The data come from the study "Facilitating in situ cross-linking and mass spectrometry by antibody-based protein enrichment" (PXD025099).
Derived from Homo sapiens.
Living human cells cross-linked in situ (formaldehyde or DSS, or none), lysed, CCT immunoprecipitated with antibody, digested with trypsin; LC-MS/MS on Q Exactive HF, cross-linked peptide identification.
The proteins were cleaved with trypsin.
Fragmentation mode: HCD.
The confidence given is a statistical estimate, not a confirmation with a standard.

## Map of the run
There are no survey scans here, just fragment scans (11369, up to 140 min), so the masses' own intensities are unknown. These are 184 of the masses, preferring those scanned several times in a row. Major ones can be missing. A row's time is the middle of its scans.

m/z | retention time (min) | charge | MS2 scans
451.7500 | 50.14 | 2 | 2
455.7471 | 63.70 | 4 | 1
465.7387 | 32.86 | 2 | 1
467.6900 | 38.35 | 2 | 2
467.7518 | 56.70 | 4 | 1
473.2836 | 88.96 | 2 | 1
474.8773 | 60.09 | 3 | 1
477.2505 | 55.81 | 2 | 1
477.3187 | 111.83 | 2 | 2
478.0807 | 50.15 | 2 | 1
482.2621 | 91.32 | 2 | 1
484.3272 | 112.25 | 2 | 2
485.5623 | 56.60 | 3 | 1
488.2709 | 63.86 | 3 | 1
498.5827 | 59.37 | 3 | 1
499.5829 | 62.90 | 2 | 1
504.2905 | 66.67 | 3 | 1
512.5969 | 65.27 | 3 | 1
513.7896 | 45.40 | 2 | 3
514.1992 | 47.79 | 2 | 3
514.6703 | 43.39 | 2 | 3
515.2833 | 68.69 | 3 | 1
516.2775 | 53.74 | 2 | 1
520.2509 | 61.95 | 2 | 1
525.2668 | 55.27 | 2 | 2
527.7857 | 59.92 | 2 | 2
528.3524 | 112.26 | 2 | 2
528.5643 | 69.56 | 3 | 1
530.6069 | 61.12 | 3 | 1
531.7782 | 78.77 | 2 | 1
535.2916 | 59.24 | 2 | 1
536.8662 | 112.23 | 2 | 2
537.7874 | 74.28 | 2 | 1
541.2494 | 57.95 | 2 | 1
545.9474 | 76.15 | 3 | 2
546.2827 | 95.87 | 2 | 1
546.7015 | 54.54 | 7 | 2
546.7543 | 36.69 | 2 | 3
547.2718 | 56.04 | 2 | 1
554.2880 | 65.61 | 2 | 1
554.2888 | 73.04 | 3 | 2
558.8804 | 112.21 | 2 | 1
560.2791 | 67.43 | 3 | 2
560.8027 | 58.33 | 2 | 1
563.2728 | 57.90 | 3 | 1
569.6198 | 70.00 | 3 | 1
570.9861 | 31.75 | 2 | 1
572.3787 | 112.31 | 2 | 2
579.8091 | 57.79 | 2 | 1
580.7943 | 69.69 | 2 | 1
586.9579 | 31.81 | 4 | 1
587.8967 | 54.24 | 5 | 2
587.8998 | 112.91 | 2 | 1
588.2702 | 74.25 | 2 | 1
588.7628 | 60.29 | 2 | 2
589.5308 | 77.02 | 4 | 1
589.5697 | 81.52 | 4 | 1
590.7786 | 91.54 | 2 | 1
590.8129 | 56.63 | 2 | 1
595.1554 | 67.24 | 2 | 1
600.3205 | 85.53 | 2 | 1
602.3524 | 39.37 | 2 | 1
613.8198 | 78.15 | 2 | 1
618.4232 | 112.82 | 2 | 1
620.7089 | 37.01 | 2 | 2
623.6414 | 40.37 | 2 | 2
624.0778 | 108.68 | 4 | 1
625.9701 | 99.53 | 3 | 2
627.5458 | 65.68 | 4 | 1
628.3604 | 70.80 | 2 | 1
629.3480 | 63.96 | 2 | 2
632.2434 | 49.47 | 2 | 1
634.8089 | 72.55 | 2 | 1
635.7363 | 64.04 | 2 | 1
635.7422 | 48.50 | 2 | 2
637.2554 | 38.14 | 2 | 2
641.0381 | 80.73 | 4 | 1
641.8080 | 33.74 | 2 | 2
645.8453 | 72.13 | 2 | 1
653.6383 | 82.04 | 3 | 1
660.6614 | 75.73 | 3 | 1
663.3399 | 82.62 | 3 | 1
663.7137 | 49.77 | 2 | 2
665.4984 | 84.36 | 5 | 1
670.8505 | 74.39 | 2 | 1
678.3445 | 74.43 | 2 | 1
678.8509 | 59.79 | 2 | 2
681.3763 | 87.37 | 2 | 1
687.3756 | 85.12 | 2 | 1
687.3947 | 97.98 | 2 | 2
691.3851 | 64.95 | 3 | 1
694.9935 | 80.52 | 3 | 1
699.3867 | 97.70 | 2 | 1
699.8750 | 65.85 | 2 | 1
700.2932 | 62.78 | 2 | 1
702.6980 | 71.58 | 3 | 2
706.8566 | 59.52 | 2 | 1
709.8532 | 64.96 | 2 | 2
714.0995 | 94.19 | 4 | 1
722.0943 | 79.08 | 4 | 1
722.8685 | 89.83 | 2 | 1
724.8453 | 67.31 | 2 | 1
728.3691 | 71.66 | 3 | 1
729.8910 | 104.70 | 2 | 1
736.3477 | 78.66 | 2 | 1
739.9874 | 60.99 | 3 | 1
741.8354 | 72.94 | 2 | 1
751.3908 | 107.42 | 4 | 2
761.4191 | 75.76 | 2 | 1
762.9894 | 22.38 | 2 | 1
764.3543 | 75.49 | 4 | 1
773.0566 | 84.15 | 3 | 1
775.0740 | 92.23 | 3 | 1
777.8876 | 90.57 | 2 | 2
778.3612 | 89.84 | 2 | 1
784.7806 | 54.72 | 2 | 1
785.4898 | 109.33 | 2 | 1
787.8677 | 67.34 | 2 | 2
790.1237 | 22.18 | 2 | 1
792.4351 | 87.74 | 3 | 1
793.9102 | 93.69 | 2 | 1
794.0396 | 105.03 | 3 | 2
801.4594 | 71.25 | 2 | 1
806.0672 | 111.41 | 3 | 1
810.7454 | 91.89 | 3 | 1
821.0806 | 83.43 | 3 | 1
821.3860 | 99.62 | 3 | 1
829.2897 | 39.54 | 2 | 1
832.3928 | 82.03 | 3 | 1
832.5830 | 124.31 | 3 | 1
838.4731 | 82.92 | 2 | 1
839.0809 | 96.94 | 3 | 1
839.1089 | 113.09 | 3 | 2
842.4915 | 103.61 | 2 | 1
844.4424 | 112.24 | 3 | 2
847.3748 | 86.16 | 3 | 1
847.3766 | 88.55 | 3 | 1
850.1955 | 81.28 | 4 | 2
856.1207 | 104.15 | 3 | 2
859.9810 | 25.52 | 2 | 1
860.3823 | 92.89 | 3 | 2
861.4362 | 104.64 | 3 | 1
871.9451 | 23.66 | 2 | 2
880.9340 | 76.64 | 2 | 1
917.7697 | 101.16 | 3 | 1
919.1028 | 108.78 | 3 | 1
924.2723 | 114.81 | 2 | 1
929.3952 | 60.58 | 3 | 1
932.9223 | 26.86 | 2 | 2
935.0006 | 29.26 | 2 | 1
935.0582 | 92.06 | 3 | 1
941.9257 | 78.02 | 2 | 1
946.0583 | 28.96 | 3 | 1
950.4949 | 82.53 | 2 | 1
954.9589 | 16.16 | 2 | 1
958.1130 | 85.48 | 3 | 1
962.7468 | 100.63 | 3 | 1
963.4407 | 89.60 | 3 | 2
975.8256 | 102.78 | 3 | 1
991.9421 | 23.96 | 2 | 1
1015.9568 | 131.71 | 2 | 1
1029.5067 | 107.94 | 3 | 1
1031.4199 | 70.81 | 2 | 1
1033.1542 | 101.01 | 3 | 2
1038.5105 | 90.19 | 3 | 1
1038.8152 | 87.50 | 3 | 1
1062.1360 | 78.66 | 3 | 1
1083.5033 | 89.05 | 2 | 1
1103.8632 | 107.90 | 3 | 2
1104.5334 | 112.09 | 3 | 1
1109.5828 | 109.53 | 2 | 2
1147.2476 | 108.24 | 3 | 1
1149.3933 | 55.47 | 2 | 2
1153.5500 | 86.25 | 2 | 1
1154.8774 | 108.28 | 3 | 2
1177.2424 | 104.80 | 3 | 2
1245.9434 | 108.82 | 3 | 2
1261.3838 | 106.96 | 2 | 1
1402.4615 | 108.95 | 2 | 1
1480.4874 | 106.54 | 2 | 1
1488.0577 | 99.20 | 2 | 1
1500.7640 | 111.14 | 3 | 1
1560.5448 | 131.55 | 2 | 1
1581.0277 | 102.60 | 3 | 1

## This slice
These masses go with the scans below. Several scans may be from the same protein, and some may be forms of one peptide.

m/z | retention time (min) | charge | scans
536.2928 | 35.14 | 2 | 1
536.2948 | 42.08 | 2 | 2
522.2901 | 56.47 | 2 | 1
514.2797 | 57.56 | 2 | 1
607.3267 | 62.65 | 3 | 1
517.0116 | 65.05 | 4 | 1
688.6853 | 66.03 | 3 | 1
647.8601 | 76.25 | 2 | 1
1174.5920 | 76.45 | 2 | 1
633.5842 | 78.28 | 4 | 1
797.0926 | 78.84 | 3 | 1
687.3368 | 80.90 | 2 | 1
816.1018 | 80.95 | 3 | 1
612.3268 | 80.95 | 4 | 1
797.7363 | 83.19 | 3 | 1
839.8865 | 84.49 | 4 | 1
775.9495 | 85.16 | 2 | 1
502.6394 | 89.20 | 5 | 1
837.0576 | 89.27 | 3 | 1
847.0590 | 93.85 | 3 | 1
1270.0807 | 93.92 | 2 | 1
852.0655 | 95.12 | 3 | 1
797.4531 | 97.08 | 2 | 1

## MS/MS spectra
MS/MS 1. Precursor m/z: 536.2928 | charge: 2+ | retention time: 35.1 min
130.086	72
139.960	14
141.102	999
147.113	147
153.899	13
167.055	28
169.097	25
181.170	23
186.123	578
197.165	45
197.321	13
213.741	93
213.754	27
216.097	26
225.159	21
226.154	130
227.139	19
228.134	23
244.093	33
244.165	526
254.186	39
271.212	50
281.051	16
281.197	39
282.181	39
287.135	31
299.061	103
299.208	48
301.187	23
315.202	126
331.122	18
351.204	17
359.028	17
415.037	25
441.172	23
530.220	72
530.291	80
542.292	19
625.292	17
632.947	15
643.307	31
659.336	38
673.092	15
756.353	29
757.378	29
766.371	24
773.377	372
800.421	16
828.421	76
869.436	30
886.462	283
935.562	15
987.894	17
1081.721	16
Matched peaks:
147.113 y(1) +K
244.165 y(2) +P
886.462 y(7)
186.123 b(2) +KG
828.421 b(7)
130.086 y(1)-NH3
226.154 y(2)-H2O
227.139 y(2)-NH3
869.436 y(7)-NH3
169.097 b(2)-NH3
800.421 a(7)
Best candidate: KGQEEKQPK
Confidence: leaning, 75%
Could also be: other [doubtful, 25%]
Protein: PC4 and SFRS1-interacting protein (PSIP1, O75475), if the peptide is right

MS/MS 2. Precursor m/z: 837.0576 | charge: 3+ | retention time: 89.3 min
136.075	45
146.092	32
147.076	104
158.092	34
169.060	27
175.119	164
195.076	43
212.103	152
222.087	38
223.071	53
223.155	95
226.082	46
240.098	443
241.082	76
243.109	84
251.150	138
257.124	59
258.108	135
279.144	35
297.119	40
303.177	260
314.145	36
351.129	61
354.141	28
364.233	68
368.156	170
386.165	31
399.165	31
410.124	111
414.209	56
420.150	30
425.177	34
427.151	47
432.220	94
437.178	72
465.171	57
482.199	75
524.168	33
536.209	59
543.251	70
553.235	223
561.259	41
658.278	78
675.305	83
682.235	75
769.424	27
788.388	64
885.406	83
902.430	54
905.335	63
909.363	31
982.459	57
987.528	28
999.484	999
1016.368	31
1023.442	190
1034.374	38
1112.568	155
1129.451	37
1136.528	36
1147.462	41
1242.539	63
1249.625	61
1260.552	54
Matched peaks: none made
Best candidate: unidentified

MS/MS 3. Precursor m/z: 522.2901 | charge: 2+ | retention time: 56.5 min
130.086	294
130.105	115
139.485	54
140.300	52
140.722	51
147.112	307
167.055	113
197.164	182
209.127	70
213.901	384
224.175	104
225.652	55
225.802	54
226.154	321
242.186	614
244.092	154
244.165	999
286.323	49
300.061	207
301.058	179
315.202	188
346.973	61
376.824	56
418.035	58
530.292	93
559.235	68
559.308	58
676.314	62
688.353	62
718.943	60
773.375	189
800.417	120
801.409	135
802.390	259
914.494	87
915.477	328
Matched peaks:
147.112 y(1) +K
244.165 y(2) +P
802.390 y(8)
915.477 y(9) +L
242.186 b(2) +KL
800.417 b(8)
130.086 y(1)-NH3
226.154 y(2)-H2O
224.175 b(2)-H2O
Best candidate: KLTASPSDPK
Confidence: fairly confident, 90%
Protein: Putative Polycomb group protein ASXL2 (ASXL2, Q76L83)

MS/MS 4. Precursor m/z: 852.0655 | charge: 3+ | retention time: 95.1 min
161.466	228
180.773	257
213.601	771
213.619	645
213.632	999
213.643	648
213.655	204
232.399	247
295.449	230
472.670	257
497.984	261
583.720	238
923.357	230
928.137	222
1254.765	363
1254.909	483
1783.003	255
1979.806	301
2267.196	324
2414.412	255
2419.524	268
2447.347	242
Matched peaks: none made
Best candidate: no confident match

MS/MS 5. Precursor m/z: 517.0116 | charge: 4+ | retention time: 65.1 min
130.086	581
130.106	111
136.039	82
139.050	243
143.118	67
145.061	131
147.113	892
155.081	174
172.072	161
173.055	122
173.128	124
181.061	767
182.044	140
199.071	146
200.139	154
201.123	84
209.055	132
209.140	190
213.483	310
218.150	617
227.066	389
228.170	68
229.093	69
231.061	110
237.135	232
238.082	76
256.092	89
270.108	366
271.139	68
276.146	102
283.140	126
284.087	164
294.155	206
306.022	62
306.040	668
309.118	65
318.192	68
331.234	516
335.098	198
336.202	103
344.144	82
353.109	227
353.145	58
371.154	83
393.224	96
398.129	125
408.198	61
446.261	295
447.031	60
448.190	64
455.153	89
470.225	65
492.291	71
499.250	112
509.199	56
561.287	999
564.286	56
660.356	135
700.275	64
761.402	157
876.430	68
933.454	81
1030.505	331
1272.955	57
Matched peaks:
147.113 y(1) +K
218.150 y(2) +A
331.234 y(3) +I
446.261 y(4) +D
561.287 y(5) +N[Deamidated]
660.356 y(6) +V
761.402 y(7) +T
876.430 y(8) +D
933.454 y(9) +G
1030.505 y(10) +P
130.086 y(1)-NH3
200.139 y(2)-H2O
201.123 y(2)-NH3
227.066 b(2)-H2O
284.087 b(3)-H2O
398.129 b(4)-H2O
455.153 b(5)-H2O
145.061 int DG-CO
155.081 int PG
172.072 int GN
173.055 int DG
209.140 int VH-CO
228.170 int VK
229.093 int GNG
231.061 int N[Deamidated]D
237.135 int VH
270.108 int PGD
271.139 int NGV
294.155 int GVH
336.202 int VHV
344.144 int N[Deamidated]DI
371.154 int PGDT
393.224 int GVHV
408.198 int NGVH
470.225 int PGDTV
Best candidate: EDGNGVHVVKPGDTVN[Deamidated]DIAK
Confidence: confident, 99%
Protein: Immunoglobulin G-binding protein A (spa, P38507, Staphylococcus aureus), a common contaminant

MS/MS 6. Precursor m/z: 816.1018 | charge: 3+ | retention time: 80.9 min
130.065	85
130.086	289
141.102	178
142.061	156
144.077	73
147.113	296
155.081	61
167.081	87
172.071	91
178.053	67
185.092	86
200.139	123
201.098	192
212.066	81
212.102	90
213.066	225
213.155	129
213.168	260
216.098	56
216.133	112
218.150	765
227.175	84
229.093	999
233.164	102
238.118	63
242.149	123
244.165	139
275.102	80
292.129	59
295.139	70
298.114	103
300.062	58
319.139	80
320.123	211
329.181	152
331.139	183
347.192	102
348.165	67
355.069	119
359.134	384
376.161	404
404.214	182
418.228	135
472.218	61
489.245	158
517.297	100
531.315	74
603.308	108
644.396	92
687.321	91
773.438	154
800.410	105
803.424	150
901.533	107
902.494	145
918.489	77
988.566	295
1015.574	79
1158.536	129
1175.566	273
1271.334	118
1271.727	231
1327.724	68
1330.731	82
Matched peaks:
147.113 y(1) +K
218.150 y(2) +A
347.192 y(3) +E
418.228 y(4) +A
531.315 y(5) +L
644.396 y(6) +I
773.438 y(7) +E
901.533 y(8) +K
988.566 y(9) +S
1271.727 y(12) +PSV
172.071 b(1) +[Carbamidomethyl]-N
229.093 b(2) +G
376.161 b(3) +F
489.245 b(4) +I
1175.566 b(10)
130.086 y(1)-NH3
200.139 y(2)-H2O
329.181 y(3)-H2O
212.066 b(2)-NH3
359.134 b(3)-NH3
472.218 b(4)-NH3
1158.536 b(10)-NH3
144.077 a(1)
201.098 a(2)
348.165 a(3)
167.081 int PS-H2O
185.092 int PS
216.098 int QS
216.133 int SK
227.175 int IL
242.149 int IQ
Best candidate: [Carbamidomethyl]-NGFIQSLKDDPSVSKEILAEAK
Confidence: fairly confident, 85%
Could also be: other [doubtful, 15%]
Protein: Immunoglobulin G-binding protein A (spa, P38507, Staphylococcus aureus), a common contaminant

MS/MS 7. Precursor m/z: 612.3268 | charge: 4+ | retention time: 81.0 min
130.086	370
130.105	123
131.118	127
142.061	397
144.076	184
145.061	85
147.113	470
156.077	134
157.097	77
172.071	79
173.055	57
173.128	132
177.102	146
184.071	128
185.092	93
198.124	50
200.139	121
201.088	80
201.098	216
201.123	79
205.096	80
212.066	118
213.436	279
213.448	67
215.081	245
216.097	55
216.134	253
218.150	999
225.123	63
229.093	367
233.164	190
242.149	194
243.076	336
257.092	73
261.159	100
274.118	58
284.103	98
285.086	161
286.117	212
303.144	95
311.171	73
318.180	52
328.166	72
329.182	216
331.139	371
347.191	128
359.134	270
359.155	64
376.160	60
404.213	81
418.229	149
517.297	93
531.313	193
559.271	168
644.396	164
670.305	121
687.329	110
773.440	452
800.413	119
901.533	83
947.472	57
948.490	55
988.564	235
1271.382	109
Same neutral mass as scan 6, in a different charge state and at about the same time. Shared peaks include scan 6's y(2), y(3), y(4), y(5), y(6), y(7), y(8) and y(9).
Matched peaks:
147.113 y(1) +K
218.150 y(2) +A
347.191 y(3) +E
418.229 y(4) +A
531.313 y(5) +L
644.396 y(6) +I
773.440 y(7) +E
901.533 y(8) +K
988.564 y(9) +S
172.071 b(1) +[Carbamidomethyl]-N
229.093 b(2) +G
376.160 b(3) +F
130.086 y(1)-NH3
200.139 y(2)-H2O
201.123 y(2)-NH3
329.182 y(3)-H2O
212.066 b(2)-NH3
359.134 b(3)-NH3
144.076 a(1)
201.098 a(2)
157.097 int PS-CO
177.102 int GF-CO
185.092 int PS
198.124 int SK-H2O
201.088 int AE
205.096 int GF
216.097 int QS
216.134 int SK
233.164 int FI-CO
242.149 int IQ
261.159 int FI
318.180 int GFI
359.155 int KDD
Best candidate: [Carbamidomethyl]-NGFIQSLKDDPSVSKEILAEAK
Confidence: fairly confident, 85%
Could also be: other [doubtful, 15%]
Protein: Immunoglobulin G-binding protein A (spa, P38507, Staphylococcus aureus), a common contaminant

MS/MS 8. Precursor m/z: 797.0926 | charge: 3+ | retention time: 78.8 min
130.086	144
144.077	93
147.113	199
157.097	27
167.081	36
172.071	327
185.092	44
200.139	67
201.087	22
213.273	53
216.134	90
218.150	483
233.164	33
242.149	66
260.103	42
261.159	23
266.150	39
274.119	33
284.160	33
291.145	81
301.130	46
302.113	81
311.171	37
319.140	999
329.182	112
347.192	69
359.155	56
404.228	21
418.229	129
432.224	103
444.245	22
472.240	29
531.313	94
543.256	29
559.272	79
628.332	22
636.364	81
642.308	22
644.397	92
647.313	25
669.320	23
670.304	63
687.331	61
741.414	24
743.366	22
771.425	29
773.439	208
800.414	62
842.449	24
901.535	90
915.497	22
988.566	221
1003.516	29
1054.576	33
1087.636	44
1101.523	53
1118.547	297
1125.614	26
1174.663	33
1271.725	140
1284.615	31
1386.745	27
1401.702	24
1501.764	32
Against scan 7, this peptide measures about 57.02 Da lighter. The peaks in common include that scan's y(2), y(3), y(4), y(5), y(6), y(7), y(8) and y(9). Moved by the same mass: scan 7's b(2) to 172.071, b(3) to 319.140.
Matched peaks:
147.113 y(1) +K
218.150 y(2) +A
347.192 y(3) +E
418.229 y(4) +A
531.313 y(5) +L
644.397 y(6) +I
773.439 y(7) +E
901.535 y(8) +K
988.566 y(9) +S
1087.636 y(10) +V
1174.663 y(11) +S
1271.725 y(12) +P
636.364 y(12)++
1386.745 y(13) +D
1501.764 y(14) +D
915.497 y(17)++ +SLK
172.071 b(2) +NG
319.140 b(3) +F
432.224 b(4) +I
647.313 b(6) +QS
1003.516 b(9) +LKD
1118.547 b(10) +D
1401.702 b(13) +PSV
130.086 y(1)-NH3
200.139 y(2)-H2O
329.182 y(3)-H2O
301.130 b(3)-H2O
302.113 b(3)-NH3
543.256 b(5)-NH3
743.366 b(7)-NH3
1101.523 b(10)-NH3
1284.615 b(12)-H2O
144.077 a(2)
291.145 a(3)
404.228 a(4)
157.097 int PS-CO
167.081 int PS-H2O
185.092 int PS
201.087 int AE
216.134 int SK
233.164 int FI-CO
242.149 int IQ
261.159 int FI
266.150 int PSV-H2O
284.160 int PSV
359.155 int KDD
444.245 int SLKD
472.240 int LKDD
628.332 int PSVSKE
Best candidate: NGFIQSLKDDPSVSKEILAEAK
Confidence: confident, 99%
Protein: Immunoglobulin G-binding protein A (spa, P38507, Staphylococcus aureus), a common contaminant

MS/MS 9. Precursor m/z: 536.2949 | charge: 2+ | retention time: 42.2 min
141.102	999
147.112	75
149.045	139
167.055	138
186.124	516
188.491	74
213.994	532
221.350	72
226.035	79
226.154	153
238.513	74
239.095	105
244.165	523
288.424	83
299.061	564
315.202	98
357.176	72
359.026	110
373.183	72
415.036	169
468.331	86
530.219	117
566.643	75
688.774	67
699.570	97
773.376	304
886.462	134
Matched peaks:
147.112 y(1) +K
244.165 y(2) +P
315.202 y(3) +A
773.376 y(7)
886.462 y(8) +I
186.124 b(2) +KG
226.154 y(2)-H2O
357.176 int IEN
Best candidate: KGIENSQAPK
Confidence: leaning, 75%
Could also be: KGQEEKQPK [doubtful, 20%]
Protein: Inhibitor of Bruton tyrosine kinase (IBTK, Q9P2D0), if the peptide is right

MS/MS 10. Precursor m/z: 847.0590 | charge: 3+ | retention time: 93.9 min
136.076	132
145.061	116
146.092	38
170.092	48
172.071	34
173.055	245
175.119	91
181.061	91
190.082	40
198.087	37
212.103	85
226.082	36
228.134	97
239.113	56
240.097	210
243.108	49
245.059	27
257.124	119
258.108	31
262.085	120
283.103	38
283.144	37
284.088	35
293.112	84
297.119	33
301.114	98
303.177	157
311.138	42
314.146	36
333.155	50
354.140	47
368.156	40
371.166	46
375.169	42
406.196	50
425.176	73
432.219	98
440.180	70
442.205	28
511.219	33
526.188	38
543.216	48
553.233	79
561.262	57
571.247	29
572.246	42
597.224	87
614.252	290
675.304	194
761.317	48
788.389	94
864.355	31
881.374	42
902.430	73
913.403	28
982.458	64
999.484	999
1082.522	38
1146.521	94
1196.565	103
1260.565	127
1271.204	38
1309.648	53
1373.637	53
Matched peaks:
175.119 y(1) +R
303.177 y(2) +Q
432.219 y(3) +E
561.262 y(4) +E
675.304 y(5) +N
788.389 y(6) +L
902.430 y(7) +N
999.484 y(8) +P
1146.521 y(9) +M[Oxidation]
1260.565 y(10) +N
1373.637 y(11) +L
173.055 b(1) +[Carbamyl]-E
301.114 b(2) +Q
543.216 b(4) +QN
614.252 b(5) +A
761.317 b(6) +F
982.458 y(8)-NH3
1082.522 y(9)-CH4SO
1196.565 y(10)-CH4SO
1309.648 y(11)-CH4SO
283.103 b(2)-H2O
284.088 b(2)-NH3
526.188 b(4)-NH3
597.224 b(5)-NH3
145.061 a(1)
212.103 int PN
228.134 int LN
240.097 int EQ-H2O
243.108 int QN
257.124 int QQ
258.108 int EQ
262.085 int NM[Oxidation]
283.144 int FY-CO
293.112 int YE
311.138 int FY
314.146 int QNA
333.155 int NAF
371.166 int QQN
375.169 int LNM[Oxidation]
406.196 int YEI
440.180 int FYE
442.205 int QQNA
511.219 int AFYE
136.076 imm. Y
Best candidate: [Carbamyl]-EQQNAFYEILNM[Oxidation]PNLNEEQR
Confidence: fairly confident, 90%
Protein: Immunoglobulin G-binding protein A (spa, P38507, Staphylococcus aureus), a common contaminant

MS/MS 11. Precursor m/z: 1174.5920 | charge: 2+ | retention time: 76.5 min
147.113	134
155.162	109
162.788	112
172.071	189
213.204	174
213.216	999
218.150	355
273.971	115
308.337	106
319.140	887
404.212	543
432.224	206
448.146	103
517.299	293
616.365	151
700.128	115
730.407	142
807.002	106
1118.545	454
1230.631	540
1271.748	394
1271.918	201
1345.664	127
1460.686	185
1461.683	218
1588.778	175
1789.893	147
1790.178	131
Matched peaks:
147.113 y(1) +K
218.150 y(2) +A
404.212 y(4) +GE
517.299 y(5) +L
616.365 y(6) +V
730.407 y(7) +N
1230.631 y(12)
1345.664 y(13) +D
1460.686 y(14) +D
1588.778 y(15) +K
172.071 b(2) +NG
319.140 b(3) +F
432.224 b(4) +I
1118.545 b(10)
1461.683 y(14) M+1
Best candidate: NGFIQSLKDDPSQSTNVLGEAK
Confidence: confident, 99%
Protein: Immunoglobulin G-binding protein A (spa, P38507, Staphylococcus aureus), a common contaminant

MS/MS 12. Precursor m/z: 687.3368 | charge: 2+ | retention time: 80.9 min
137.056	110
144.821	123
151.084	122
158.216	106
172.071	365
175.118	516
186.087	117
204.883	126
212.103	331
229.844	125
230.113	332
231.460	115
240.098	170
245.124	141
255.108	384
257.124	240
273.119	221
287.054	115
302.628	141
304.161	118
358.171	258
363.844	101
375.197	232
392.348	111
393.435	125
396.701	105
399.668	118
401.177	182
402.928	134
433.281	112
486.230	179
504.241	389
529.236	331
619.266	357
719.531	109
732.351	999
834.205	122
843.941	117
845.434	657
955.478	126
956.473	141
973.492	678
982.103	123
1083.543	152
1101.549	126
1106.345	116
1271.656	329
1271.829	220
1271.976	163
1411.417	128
Matched peaks:
175.118 y(1) +R
304.161 y(2) +E
375.197 y(3) +A
504.241 y(4) +E
619.266 y(5) +D
732.351 y(6) +L
845.434 y(7) +I
973.492 y(8) +Q
1101.549 y(9) +Q
172.071 b(2) +[Carbamyl]-GA
273.119 b(3) +T
401.177 b(4) +Q
529.236 b(5) +Q
358.171 y(3)-NH3
486.230 y(4)-H2O
955.478 y(8)-H2O
956.473 y(8)-NH3
1083.543 y(9)-H2O
255.108 b(3)-H2O
245.124 a(3)
212.103 int TQ-H2O
230.113 int TQ
257.124 int QQ
Best candidate: [Carbamyl]-GATQQILDEAER
Confidence: fairly confident, 90%
Protein: T-complex protein 1 subunit beta (CCT2, P78371)

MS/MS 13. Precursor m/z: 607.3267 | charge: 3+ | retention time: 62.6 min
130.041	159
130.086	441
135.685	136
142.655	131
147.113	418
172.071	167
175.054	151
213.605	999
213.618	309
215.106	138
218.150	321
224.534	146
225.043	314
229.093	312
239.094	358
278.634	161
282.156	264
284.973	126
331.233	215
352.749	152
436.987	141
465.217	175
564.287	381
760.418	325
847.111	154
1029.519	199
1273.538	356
Relative to scan 5, this peptide measures about 245.06 Da lighter. Recurring here: that scan's y(1), y(2) and y(3).
Matched peaks:
147.113 y(1) +K
218.150 y(2) +A
331.233 y(3) +I
760.418 y(7)
1029.519 y(10) +PGD
172.071 b(2) +GN
229.093 b(3) +G
465.217 b(5) +VH
564.287 b(6) +V
130.086 y(1)-NH3
Best candidate: GNGVHVVKPGDTVNDIAK
Confidence: confident, 99%
Protein: Immunoglobulin G-binding protein A (spa, P38507, Staphylococcus aureus), a common contaminant

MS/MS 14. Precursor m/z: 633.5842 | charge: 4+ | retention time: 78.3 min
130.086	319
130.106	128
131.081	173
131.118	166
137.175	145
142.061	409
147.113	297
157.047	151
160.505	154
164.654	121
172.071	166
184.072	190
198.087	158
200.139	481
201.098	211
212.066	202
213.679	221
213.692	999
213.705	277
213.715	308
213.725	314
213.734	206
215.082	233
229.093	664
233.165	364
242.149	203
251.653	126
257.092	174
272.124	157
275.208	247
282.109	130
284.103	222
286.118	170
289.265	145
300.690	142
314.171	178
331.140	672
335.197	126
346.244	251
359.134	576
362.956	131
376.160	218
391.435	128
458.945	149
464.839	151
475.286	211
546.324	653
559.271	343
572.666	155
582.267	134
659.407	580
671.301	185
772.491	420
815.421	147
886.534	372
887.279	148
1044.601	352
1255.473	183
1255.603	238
Matched peaks:
147.113 y(1) +K
275.208 y(2) +K
346.244 y(3) +A
475.286 y(4) +E
546.324 y(5) +A
659.407 y(6) +L
772.491 y(7) +L
886.534 y(8) +N
1044.601 y(10) +SA
172.071 b(1) +[Carbamidomethyl]-N
229.093 b(2) +G
376.160 b(3) +F
130.086 y(1)-NH3
212.066 b(2)-NH3
359.134 b(3)-NH3
1255.603 b(11)-NH3
201.098 a(2)
272.124 int AEA
314.171 int LAE
Best candidate: [Carbamidomethyl]-NGFIQSLKDDPSQSANLLAEAKK
Confidence: leaning, 80%
Could also be: other [doubtful, 20%]
Protein: Immunoglobulin G-binding protein A (spa, P38507, Staphylococcus aureus), a common contaminant, if the peptide is right

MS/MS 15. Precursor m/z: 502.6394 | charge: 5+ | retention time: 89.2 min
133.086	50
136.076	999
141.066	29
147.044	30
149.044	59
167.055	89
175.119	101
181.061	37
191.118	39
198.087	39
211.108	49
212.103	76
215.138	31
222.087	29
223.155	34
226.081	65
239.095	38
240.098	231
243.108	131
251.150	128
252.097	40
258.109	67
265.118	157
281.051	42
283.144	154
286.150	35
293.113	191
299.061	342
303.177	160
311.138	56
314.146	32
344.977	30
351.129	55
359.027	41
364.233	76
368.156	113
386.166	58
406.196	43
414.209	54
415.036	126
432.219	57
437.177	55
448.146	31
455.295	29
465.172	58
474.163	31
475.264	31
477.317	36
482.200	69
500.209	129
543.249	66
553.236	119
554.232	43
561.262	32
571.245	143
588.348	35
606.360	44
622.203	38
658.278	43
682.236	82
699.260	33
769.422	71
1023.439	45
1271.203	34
Matched peaks:
175.119 y(1) +R
303.177 y(2) +Q
432.219 y(3) +E
293.113 y(4)++ +E[Cation:Al]
699.260 y(5) +N
1023.439 y(8) +PNL
258.109 b(2) +EQ
386.166 b(3) +Q
500.209 b(4) +N
571.245 b(5) +A
286.150 y(2)-NH3
414.209 y(3)-H2O
682.236 y(5)-NH3
240.098 b(2)-H2O
368.156 b(3)-H2O
482.200 b(4)-H2O
553.236 b(5)-H2O
543.249 a(5)
212.103 int PN
223.155 int LH-CO
243.108 int QN
251.150 int LH
283.144 int FY-CO
311.138 int FY
314.146 int QNA
364.233 int ILH
406.196 int YEI
477.317 int ILHL
136.076 imm. Y
Best candidate: EQQNAFYEILHLPNLNEEQR plus an aluminium ion in place of three protons (+23.958 Da), site not determined
Confidence: fairly confident, 90%
Protein: Immunoglobulin G-binding protein A (spa, P38507, Staphylococcus aureus), a common contaminant

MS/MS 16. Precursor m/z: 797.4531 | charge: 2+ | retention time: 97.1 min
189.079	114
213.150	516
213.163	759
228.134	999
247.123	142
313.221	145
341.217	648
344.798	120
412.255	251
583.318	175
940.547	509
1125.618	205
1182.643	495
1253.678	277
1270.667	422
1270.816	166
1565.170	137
Matched peaks:
940.547 y(8)
1125.618 y(11) +GGA
1182.643 y(12) +G
1253.678 y(13) +A
228.134 b(2) +[Carbamyl]-AL
341.217 b(3) +I
412.255 b(4) +A
583.318 b(7) +GGG
313.221 a(3)
Best candidate: [Carbamyl]-ALIAGGGAPEIELALR
Confidence: tentative, 40%
Could also be: other [tentative, 60%]
Protein: T-complex protein 1 subunit delta (CCT4, P50991), if the peptide is right

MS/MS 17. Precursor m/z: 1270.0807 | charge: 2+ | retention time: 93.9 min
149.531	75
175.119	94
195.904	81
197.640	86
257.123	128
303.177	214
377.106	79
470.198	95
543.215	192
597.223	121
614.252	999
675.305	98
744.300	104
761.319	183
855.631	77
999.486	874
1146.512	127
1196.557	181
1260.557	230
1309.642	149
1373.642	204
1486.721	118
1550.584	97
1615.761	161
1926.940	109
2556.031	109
Same neutral mass as scan 10, in a different charge state and at about the same time. Recurring here: scan 10's b(6), y(1), y(2), y(5), y(8), y(9), y(10) and y(11).
Matched peaks:
175.119 y(1) +R
303.177 y(2) +Q
675.305 y(5) +NEE
999.486 y(8) +PNL
1146.512 y(9) +M[Oxidation]
1260.557 y(10) +N
1373.642 y(11) +L
1486.721 y(12) +I
1615.761 y(13) +E
543.215 b(4)
614.252 b(5) +A
761.319 b(6) +F
1196.557 y(10)-CH4SO
1309.642 y(11)-CH4SO
597.223 b(5)-NH3
744.300 b(6)-NH3
257.123 int QQ
Best candidate: [Carbamyl]-EQQNAFYEILNM[Oxidation]PNLNEEQR
Confidence: fairly confident, 90%
Protein: Immunoglobulin G-binding protein A (spa, P38507, Staphylococcus aureus), a common contaminant

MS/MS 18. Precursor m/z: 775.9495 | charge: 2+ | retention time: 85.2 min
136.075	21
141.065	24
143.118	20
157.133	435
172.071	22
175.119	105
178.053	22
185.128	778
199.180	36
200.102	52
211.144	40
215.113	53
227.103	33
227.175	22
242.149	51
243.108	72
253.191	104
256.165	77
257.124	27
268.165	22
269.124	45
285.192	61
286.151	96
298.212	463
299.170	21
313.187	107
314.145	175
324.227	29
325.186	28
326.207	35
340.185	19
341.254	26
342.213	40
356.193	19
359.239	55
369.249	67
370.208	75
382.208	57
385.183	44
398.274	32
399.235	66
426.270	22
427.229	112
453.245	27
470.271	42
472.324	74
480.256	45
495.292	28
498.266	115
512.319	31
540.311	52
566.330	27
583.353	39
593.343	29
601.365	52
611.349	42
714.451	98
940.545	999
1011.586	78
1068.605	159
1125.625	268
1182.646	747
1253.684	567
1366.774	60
Matched peaks:
175.119 y(1) +R
359.239 y(3) +AL
472.324 y(4) +L
601.365 y(5) +E
714.451 y(6) +I
940.545 y(8) +PE
1011.586 y(9) +A
1068.605 y(10) +G
1125.625 y(11) +G
1182.646 y(12) +G
1253.684 y(13) +A
1366.774 y(14) +I
185.128 b(2) +AL
298.212 b(3) +I
369.249 b(4) +A
426.270 b(5) +G
540.311 b(7) +GG
611.349 b(8) +A
342.213 y(3)-NH3
583.353 y(5)-H2O
593.343 b(8)-H2O
157.133 a(2)
341.254 a(4)
398.274 a(5)
512.319 a(7)
172.071 int GGG
199.180 int LI-CO
227.103 int PE
227.175 int LI
242.149 int IAG
243.108 int AGGG
299.170 int IAGG
340.185 int PEI
Best candidate: ALIAGGGAPEIELALR
Confidence: confident, 99%
Protein: T-complex protein 1 subunit delta (CCT4, P50991)

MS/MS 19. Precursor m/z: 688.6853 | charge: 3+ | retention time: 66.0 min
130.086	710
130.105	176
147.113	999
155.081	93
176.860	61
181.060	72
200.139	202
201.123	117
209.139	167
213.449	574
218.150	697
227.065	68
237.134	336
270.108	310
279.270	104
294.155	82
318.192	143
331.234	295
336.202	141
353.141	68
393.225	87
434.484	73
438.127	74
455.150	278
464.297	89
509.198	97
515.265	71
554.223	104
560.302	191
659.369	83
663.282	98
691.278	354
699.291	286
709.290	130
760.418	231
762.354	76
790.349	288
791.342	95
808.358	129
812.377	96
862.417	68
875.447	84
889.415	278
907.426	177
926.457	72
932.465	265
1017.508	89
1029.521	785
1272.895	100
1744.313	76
Relative to scan 5, this peptide measures about 0.98 Da lighter. Shared peaks include that scan's y(1), y(2) and y(3). Moved by the same mass: scan 5's y(5) to 560.302, y(6) to 659.369, y(7) to 760.418, y(8) to 875.447, y(9) to 932.465.
Matched peaks:
147.113 y(1) +K
218.150 y(2) +A
331.234 y(3) +I
560.302 y(5) +ND
659.369 y(6) +V
760.418 y(7) +T
875.447 y(8) +D
932.465 y(9) +G
1029.521 y(10) +P
515.265 y(10)++
709.290 b(7)
808.358 b(8) +V
907.426 b(9) +V
130.086 y(1)-NH3
200.139 y(2)-H2O
201.123 y(2)-NH3
227.065 b(2)-H2O
455.150 b(5)-H2O
554.223 b(6)-H2O
691.278 b(7)-H2O
790.349 b(8)-H2O
889.415 b(9)-H2O
1017.508 b(10)-H2O
155.081 int PG
209.139 int VH-CO
237.134 int VH
270.108 int PGD
294.155 int GVH
336.202 int VHV
393.225 int GVHV
464.297 int HVVK
Best candidate: EDGNGVHVVKPGDTVNDIAK
Confidence: confident, 99%
Protein: Immunoglobulin G-binding protein A (spa, P38507, Staphylococcus aureus), a common contaminant

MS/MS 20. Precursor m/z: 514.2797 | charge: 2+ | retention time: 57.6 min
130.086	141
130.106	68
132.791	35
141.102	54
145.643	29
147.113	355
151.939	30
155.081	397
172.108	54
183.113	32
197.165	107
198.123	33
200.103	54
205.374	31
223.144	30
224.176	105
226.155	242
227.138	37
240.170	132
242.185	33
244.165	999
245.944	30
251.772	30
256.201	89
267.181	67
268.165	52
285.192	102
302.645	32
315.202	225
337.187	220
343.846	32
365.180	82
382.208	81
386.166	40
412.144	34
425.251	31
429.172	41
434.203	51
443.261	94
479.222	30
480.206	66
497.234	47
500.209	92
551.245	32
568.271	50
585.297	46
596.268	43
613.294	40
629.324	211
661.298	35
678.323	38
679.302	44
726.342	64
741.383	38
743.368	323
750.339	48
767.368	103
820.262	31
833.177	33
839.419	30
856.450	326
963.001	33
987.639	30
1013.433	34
Matched peaks:
147.113 y(1) +K
244.165 y(2) +P
315.202 y(3) +A
443.261 y(4) +Q
629.324 y(6) +DA
743.368 y(7) +N
856.450 y(8) +L
172.108 b(1) +[Carbamyl]-K
285.192 b(2) +L
585.297 b(5) +NDA
130.086 y(1)-NH3
226.155 y(2)-H2O
227.138 y(2)-NH3
425.251 y(4)-H2O
726.342 y(7)-NH3
839.419 y(8)-NH3
267.181 b(2)-H2O
268.165 b(2)-NH3
382.208 b(3)-NH3
497.234 b(4)-NH3
568.271 b(5)-NH3
767.368 b(7)-NH3
200.103 int AQ
386.166 int DAQA
429.172 int NDAQ
Best candidate: [Carbamyl]-KLNDAQAPK
Confidence: fairly confident, 90%
Protein: Immunoglobulin G-binding protein A (spa, P38507, Staphylococcus aureus), a common contaminant

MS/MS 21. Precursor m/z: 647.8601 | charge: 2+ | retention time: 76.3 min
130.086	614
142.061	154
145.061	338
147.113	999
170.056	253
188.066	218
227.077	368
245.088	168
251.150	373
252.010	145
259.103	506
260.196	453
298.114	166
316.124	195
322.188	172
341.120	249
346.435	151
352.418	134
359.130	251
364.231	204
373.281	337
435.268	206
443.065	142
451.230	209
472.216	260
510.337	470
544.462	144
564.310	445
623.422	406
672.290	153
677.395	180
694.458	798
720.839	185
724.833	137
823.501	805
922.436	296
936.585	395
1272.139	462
Matched peaks:
147.113 y(1) +K
260.196 y(2) +I
373.281 y(3) +I
510.337 y(4) +H
623.422 y(5) +I
694.458 y(6) +A
823.501 y(7) +E
936.585 y(8) +L
188.066 b(2) +[Carbamyl]-GS
245.088 b(3) +G
359.130 b(4) +N
472.216 b(5) +L
672.290 b(7) +EA
922.436 b(9) +IH
130.086 y(1)-NH3
170.056 b(2)-H2O
227.077 b(3)-H2O
341.120 b(4)-H2O
145.061 int SG
251.150 int IH
259.103 int SGN
322.188 int AIH
364.231 int IHI
435.268 int AIHI
451.230 int EAIH
Best candidate: [Carbamyl]-GSGNLEAIHIIK
Confidence: fairly confident, 90%
Protein: T-complex protein 1 subunit beta (CCT2, P78371)

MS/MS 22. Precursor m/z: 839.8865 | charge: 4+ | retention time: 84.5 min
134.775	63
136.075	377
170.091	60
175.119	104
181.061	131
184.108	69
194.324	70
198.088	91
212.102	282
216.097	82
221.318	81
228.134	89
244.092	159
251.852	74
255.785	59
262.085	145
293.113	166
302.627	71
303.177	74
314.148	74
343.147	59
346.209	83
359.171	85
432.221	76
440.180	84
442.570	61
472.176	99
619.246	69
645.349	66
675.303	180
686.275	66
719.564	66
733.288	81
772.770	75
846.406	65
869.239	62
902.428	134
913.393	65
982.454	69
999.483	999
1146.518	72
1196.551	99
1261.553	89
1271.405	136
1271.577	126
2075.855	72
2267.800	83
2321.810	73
Matched peaks:
175.119 y(1) +R
303.177 y(2) +Q
432.221 y(3) +E
675.303 y(5) +NE
902.428 y(7) +NL
999.483 y(8) +P
1146.518 y(9) +M[Oxidation]
244.092 b(2) +[Carbamidomethyl]-AD
472.176 b(4) +NN
619.246 b(5) +F
733.288 b(6) +N
982.454 y(8)-NH3
216.097 a(2)
184.108 int PN-CO
212.102 int PN
228.134 int LN
262.085 int NM[Oxidation]
293.113 int YE
314.148 int QNA
440.180 int FYE
136.075 imm. Y
Best candidate: [Carbamidomethyl]-ADNNFNKEQQNAFYEILNM[Oxidation]PNLNEEQR
Confidence: tentative, 40%
Could also be: other [tentative, 60%]
Protein: Immunoglobulin G-binding protein A (spa, P38507, Staphylococcus aureus), a common contaminant, if the peptide is right

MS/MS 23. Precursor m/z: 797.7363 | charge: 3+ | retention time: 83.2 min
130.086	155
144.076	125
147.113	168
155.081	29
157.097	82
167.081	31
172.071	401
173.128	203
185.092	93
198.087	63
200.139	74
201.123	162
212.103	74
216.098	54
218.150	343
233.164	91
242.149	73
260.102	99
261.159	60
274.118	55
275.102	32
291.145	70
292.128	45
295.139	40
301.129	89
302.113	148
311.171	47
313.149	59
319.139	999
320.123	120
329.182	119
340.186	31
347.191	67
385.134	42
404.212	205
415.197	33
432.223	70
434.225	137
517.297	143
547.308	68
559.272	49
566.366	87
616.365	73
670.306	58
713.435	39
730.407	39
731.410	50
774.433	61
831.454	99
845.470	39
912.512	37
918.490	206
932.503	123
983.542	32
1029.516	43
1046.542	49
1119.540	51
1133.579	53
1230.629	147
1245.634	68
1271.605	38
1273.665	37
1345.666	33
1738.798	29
Matched peaks: none made
Best candidate: none found

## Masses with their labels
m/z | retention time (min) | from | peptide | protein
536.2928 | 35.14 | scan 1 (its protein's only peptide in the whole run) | KGQEEKQPK (uncertain) | PSIP1, if the peptide is right (rests on one peptide)
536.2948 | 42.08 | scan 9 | KGIENSQAPK (uncertain) | IBTK, if the peptide is right
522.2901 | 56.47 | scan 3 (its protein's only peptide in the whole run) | KLTASPSDPK | ASXL2 (rests on one peptide)
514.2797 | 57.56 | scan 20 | [Carbamyl]-KLNDAQAPK | spa of Staphylococcus aureus, a contaminant
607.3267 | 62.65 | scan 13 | GNGVHVVKPGDTVNDIAK | spa of Staphylococcus aureus, a contaminant
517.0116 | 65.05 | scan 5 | EDGNGVHVVKPGDTVN[Deamidated]DIAK | spa of Staphylococcus aureus, a contaminant
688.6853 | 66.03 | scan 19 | EDGNGVHVVKPGDTVNDIAK | spa of Staphylococcus aureus, a contaminant
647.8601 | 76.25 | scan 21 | [Carbamyl]-GSGNLEAIHIIK | CCT2
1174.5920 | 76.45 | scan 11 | NGFIQSLKDDPSQSTNVLGEAK | spa of Staphylococcus aureus, a contaminant
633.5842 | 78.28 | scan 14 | [Carbamidomethyl]-NGFIQSLKDDPSQSANLLAEAKK (uncertain) | spa of Staphylococcus aureus, a contaminant, if the peptide is right
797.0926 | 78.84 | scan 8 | NGFIQSLKDDPSVSKEILAEAK | spa of Staphylococcus aureus, a contaminant
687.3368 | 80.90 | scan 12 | [Carbamyl]-GATQQILDEAER | CCT2
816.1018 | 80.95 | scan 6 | [Carbamidomethyl]-NGFIQSLKDDPSVSKEILAEAK | spa of Staphylococcus aureus, a contaminant
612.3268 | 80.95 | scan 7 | [Carbamidomethyl]-NGFIQSLKDDPSVSKEILAEAK | spa of Staphylococcus aureus, a contaminant
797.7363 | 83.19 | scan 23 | no label | -
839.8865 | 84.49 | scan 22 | [Carbamidomethyl]-ADNNFNKEQQNAFYEILNM[Oxidation]PNLNEEQR (only a guess) | spa of Staphylococcus aureus, a contaminant, if the peptide is right
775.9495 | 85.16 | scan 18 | ALIAGGGAPEIELALR | CCT4
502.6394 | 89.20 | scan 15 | EQQNAFYEILHLPNLNEEQR with an aluminium ion in place of three protons (+23.958 Da); the site is not settled | spa of Staphylococcus aureus, a contaminant
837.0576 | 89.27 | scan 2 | no label | -
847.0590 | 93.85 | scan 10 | [Carbamyl]-EQQNAFYEILNM[Oxidation]PNLNEEQR | spa of Staphylococcus aureus, a contaminant
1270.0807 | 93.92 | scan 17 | [Carbamyl]-EQQNAFYEILNM[Oxidation]PNLNEEQR | spa of Staphylococcus aureus, a contaminant
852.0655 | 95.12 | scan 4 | no label | -
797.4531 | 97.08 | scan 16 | [Carbamyl]-ALIAGGGAPEIELALR (only a guess) | CCT4, if the peptide is right

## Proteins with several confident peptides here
- Scans 5, 6, 7, 8, 10, 11, 13, 15, 17, 19 and 20: 7 peptides of Immunoglobulin G-binding protein A (spa, P38507, Staphylococcus aureus), a common contaminant. These scans cover residues 123-144, 161-180, 219-238, 261-269, 297-318 and 409-428 of its 508 residues. Scans 14 and 22 may belong here too.
- Scans 12 and 21: 2 peptides of T-complex protein 1 subunit beta (CCT2, P78371). These scans cover residues 192-203 and 377-388 of its 535 residues.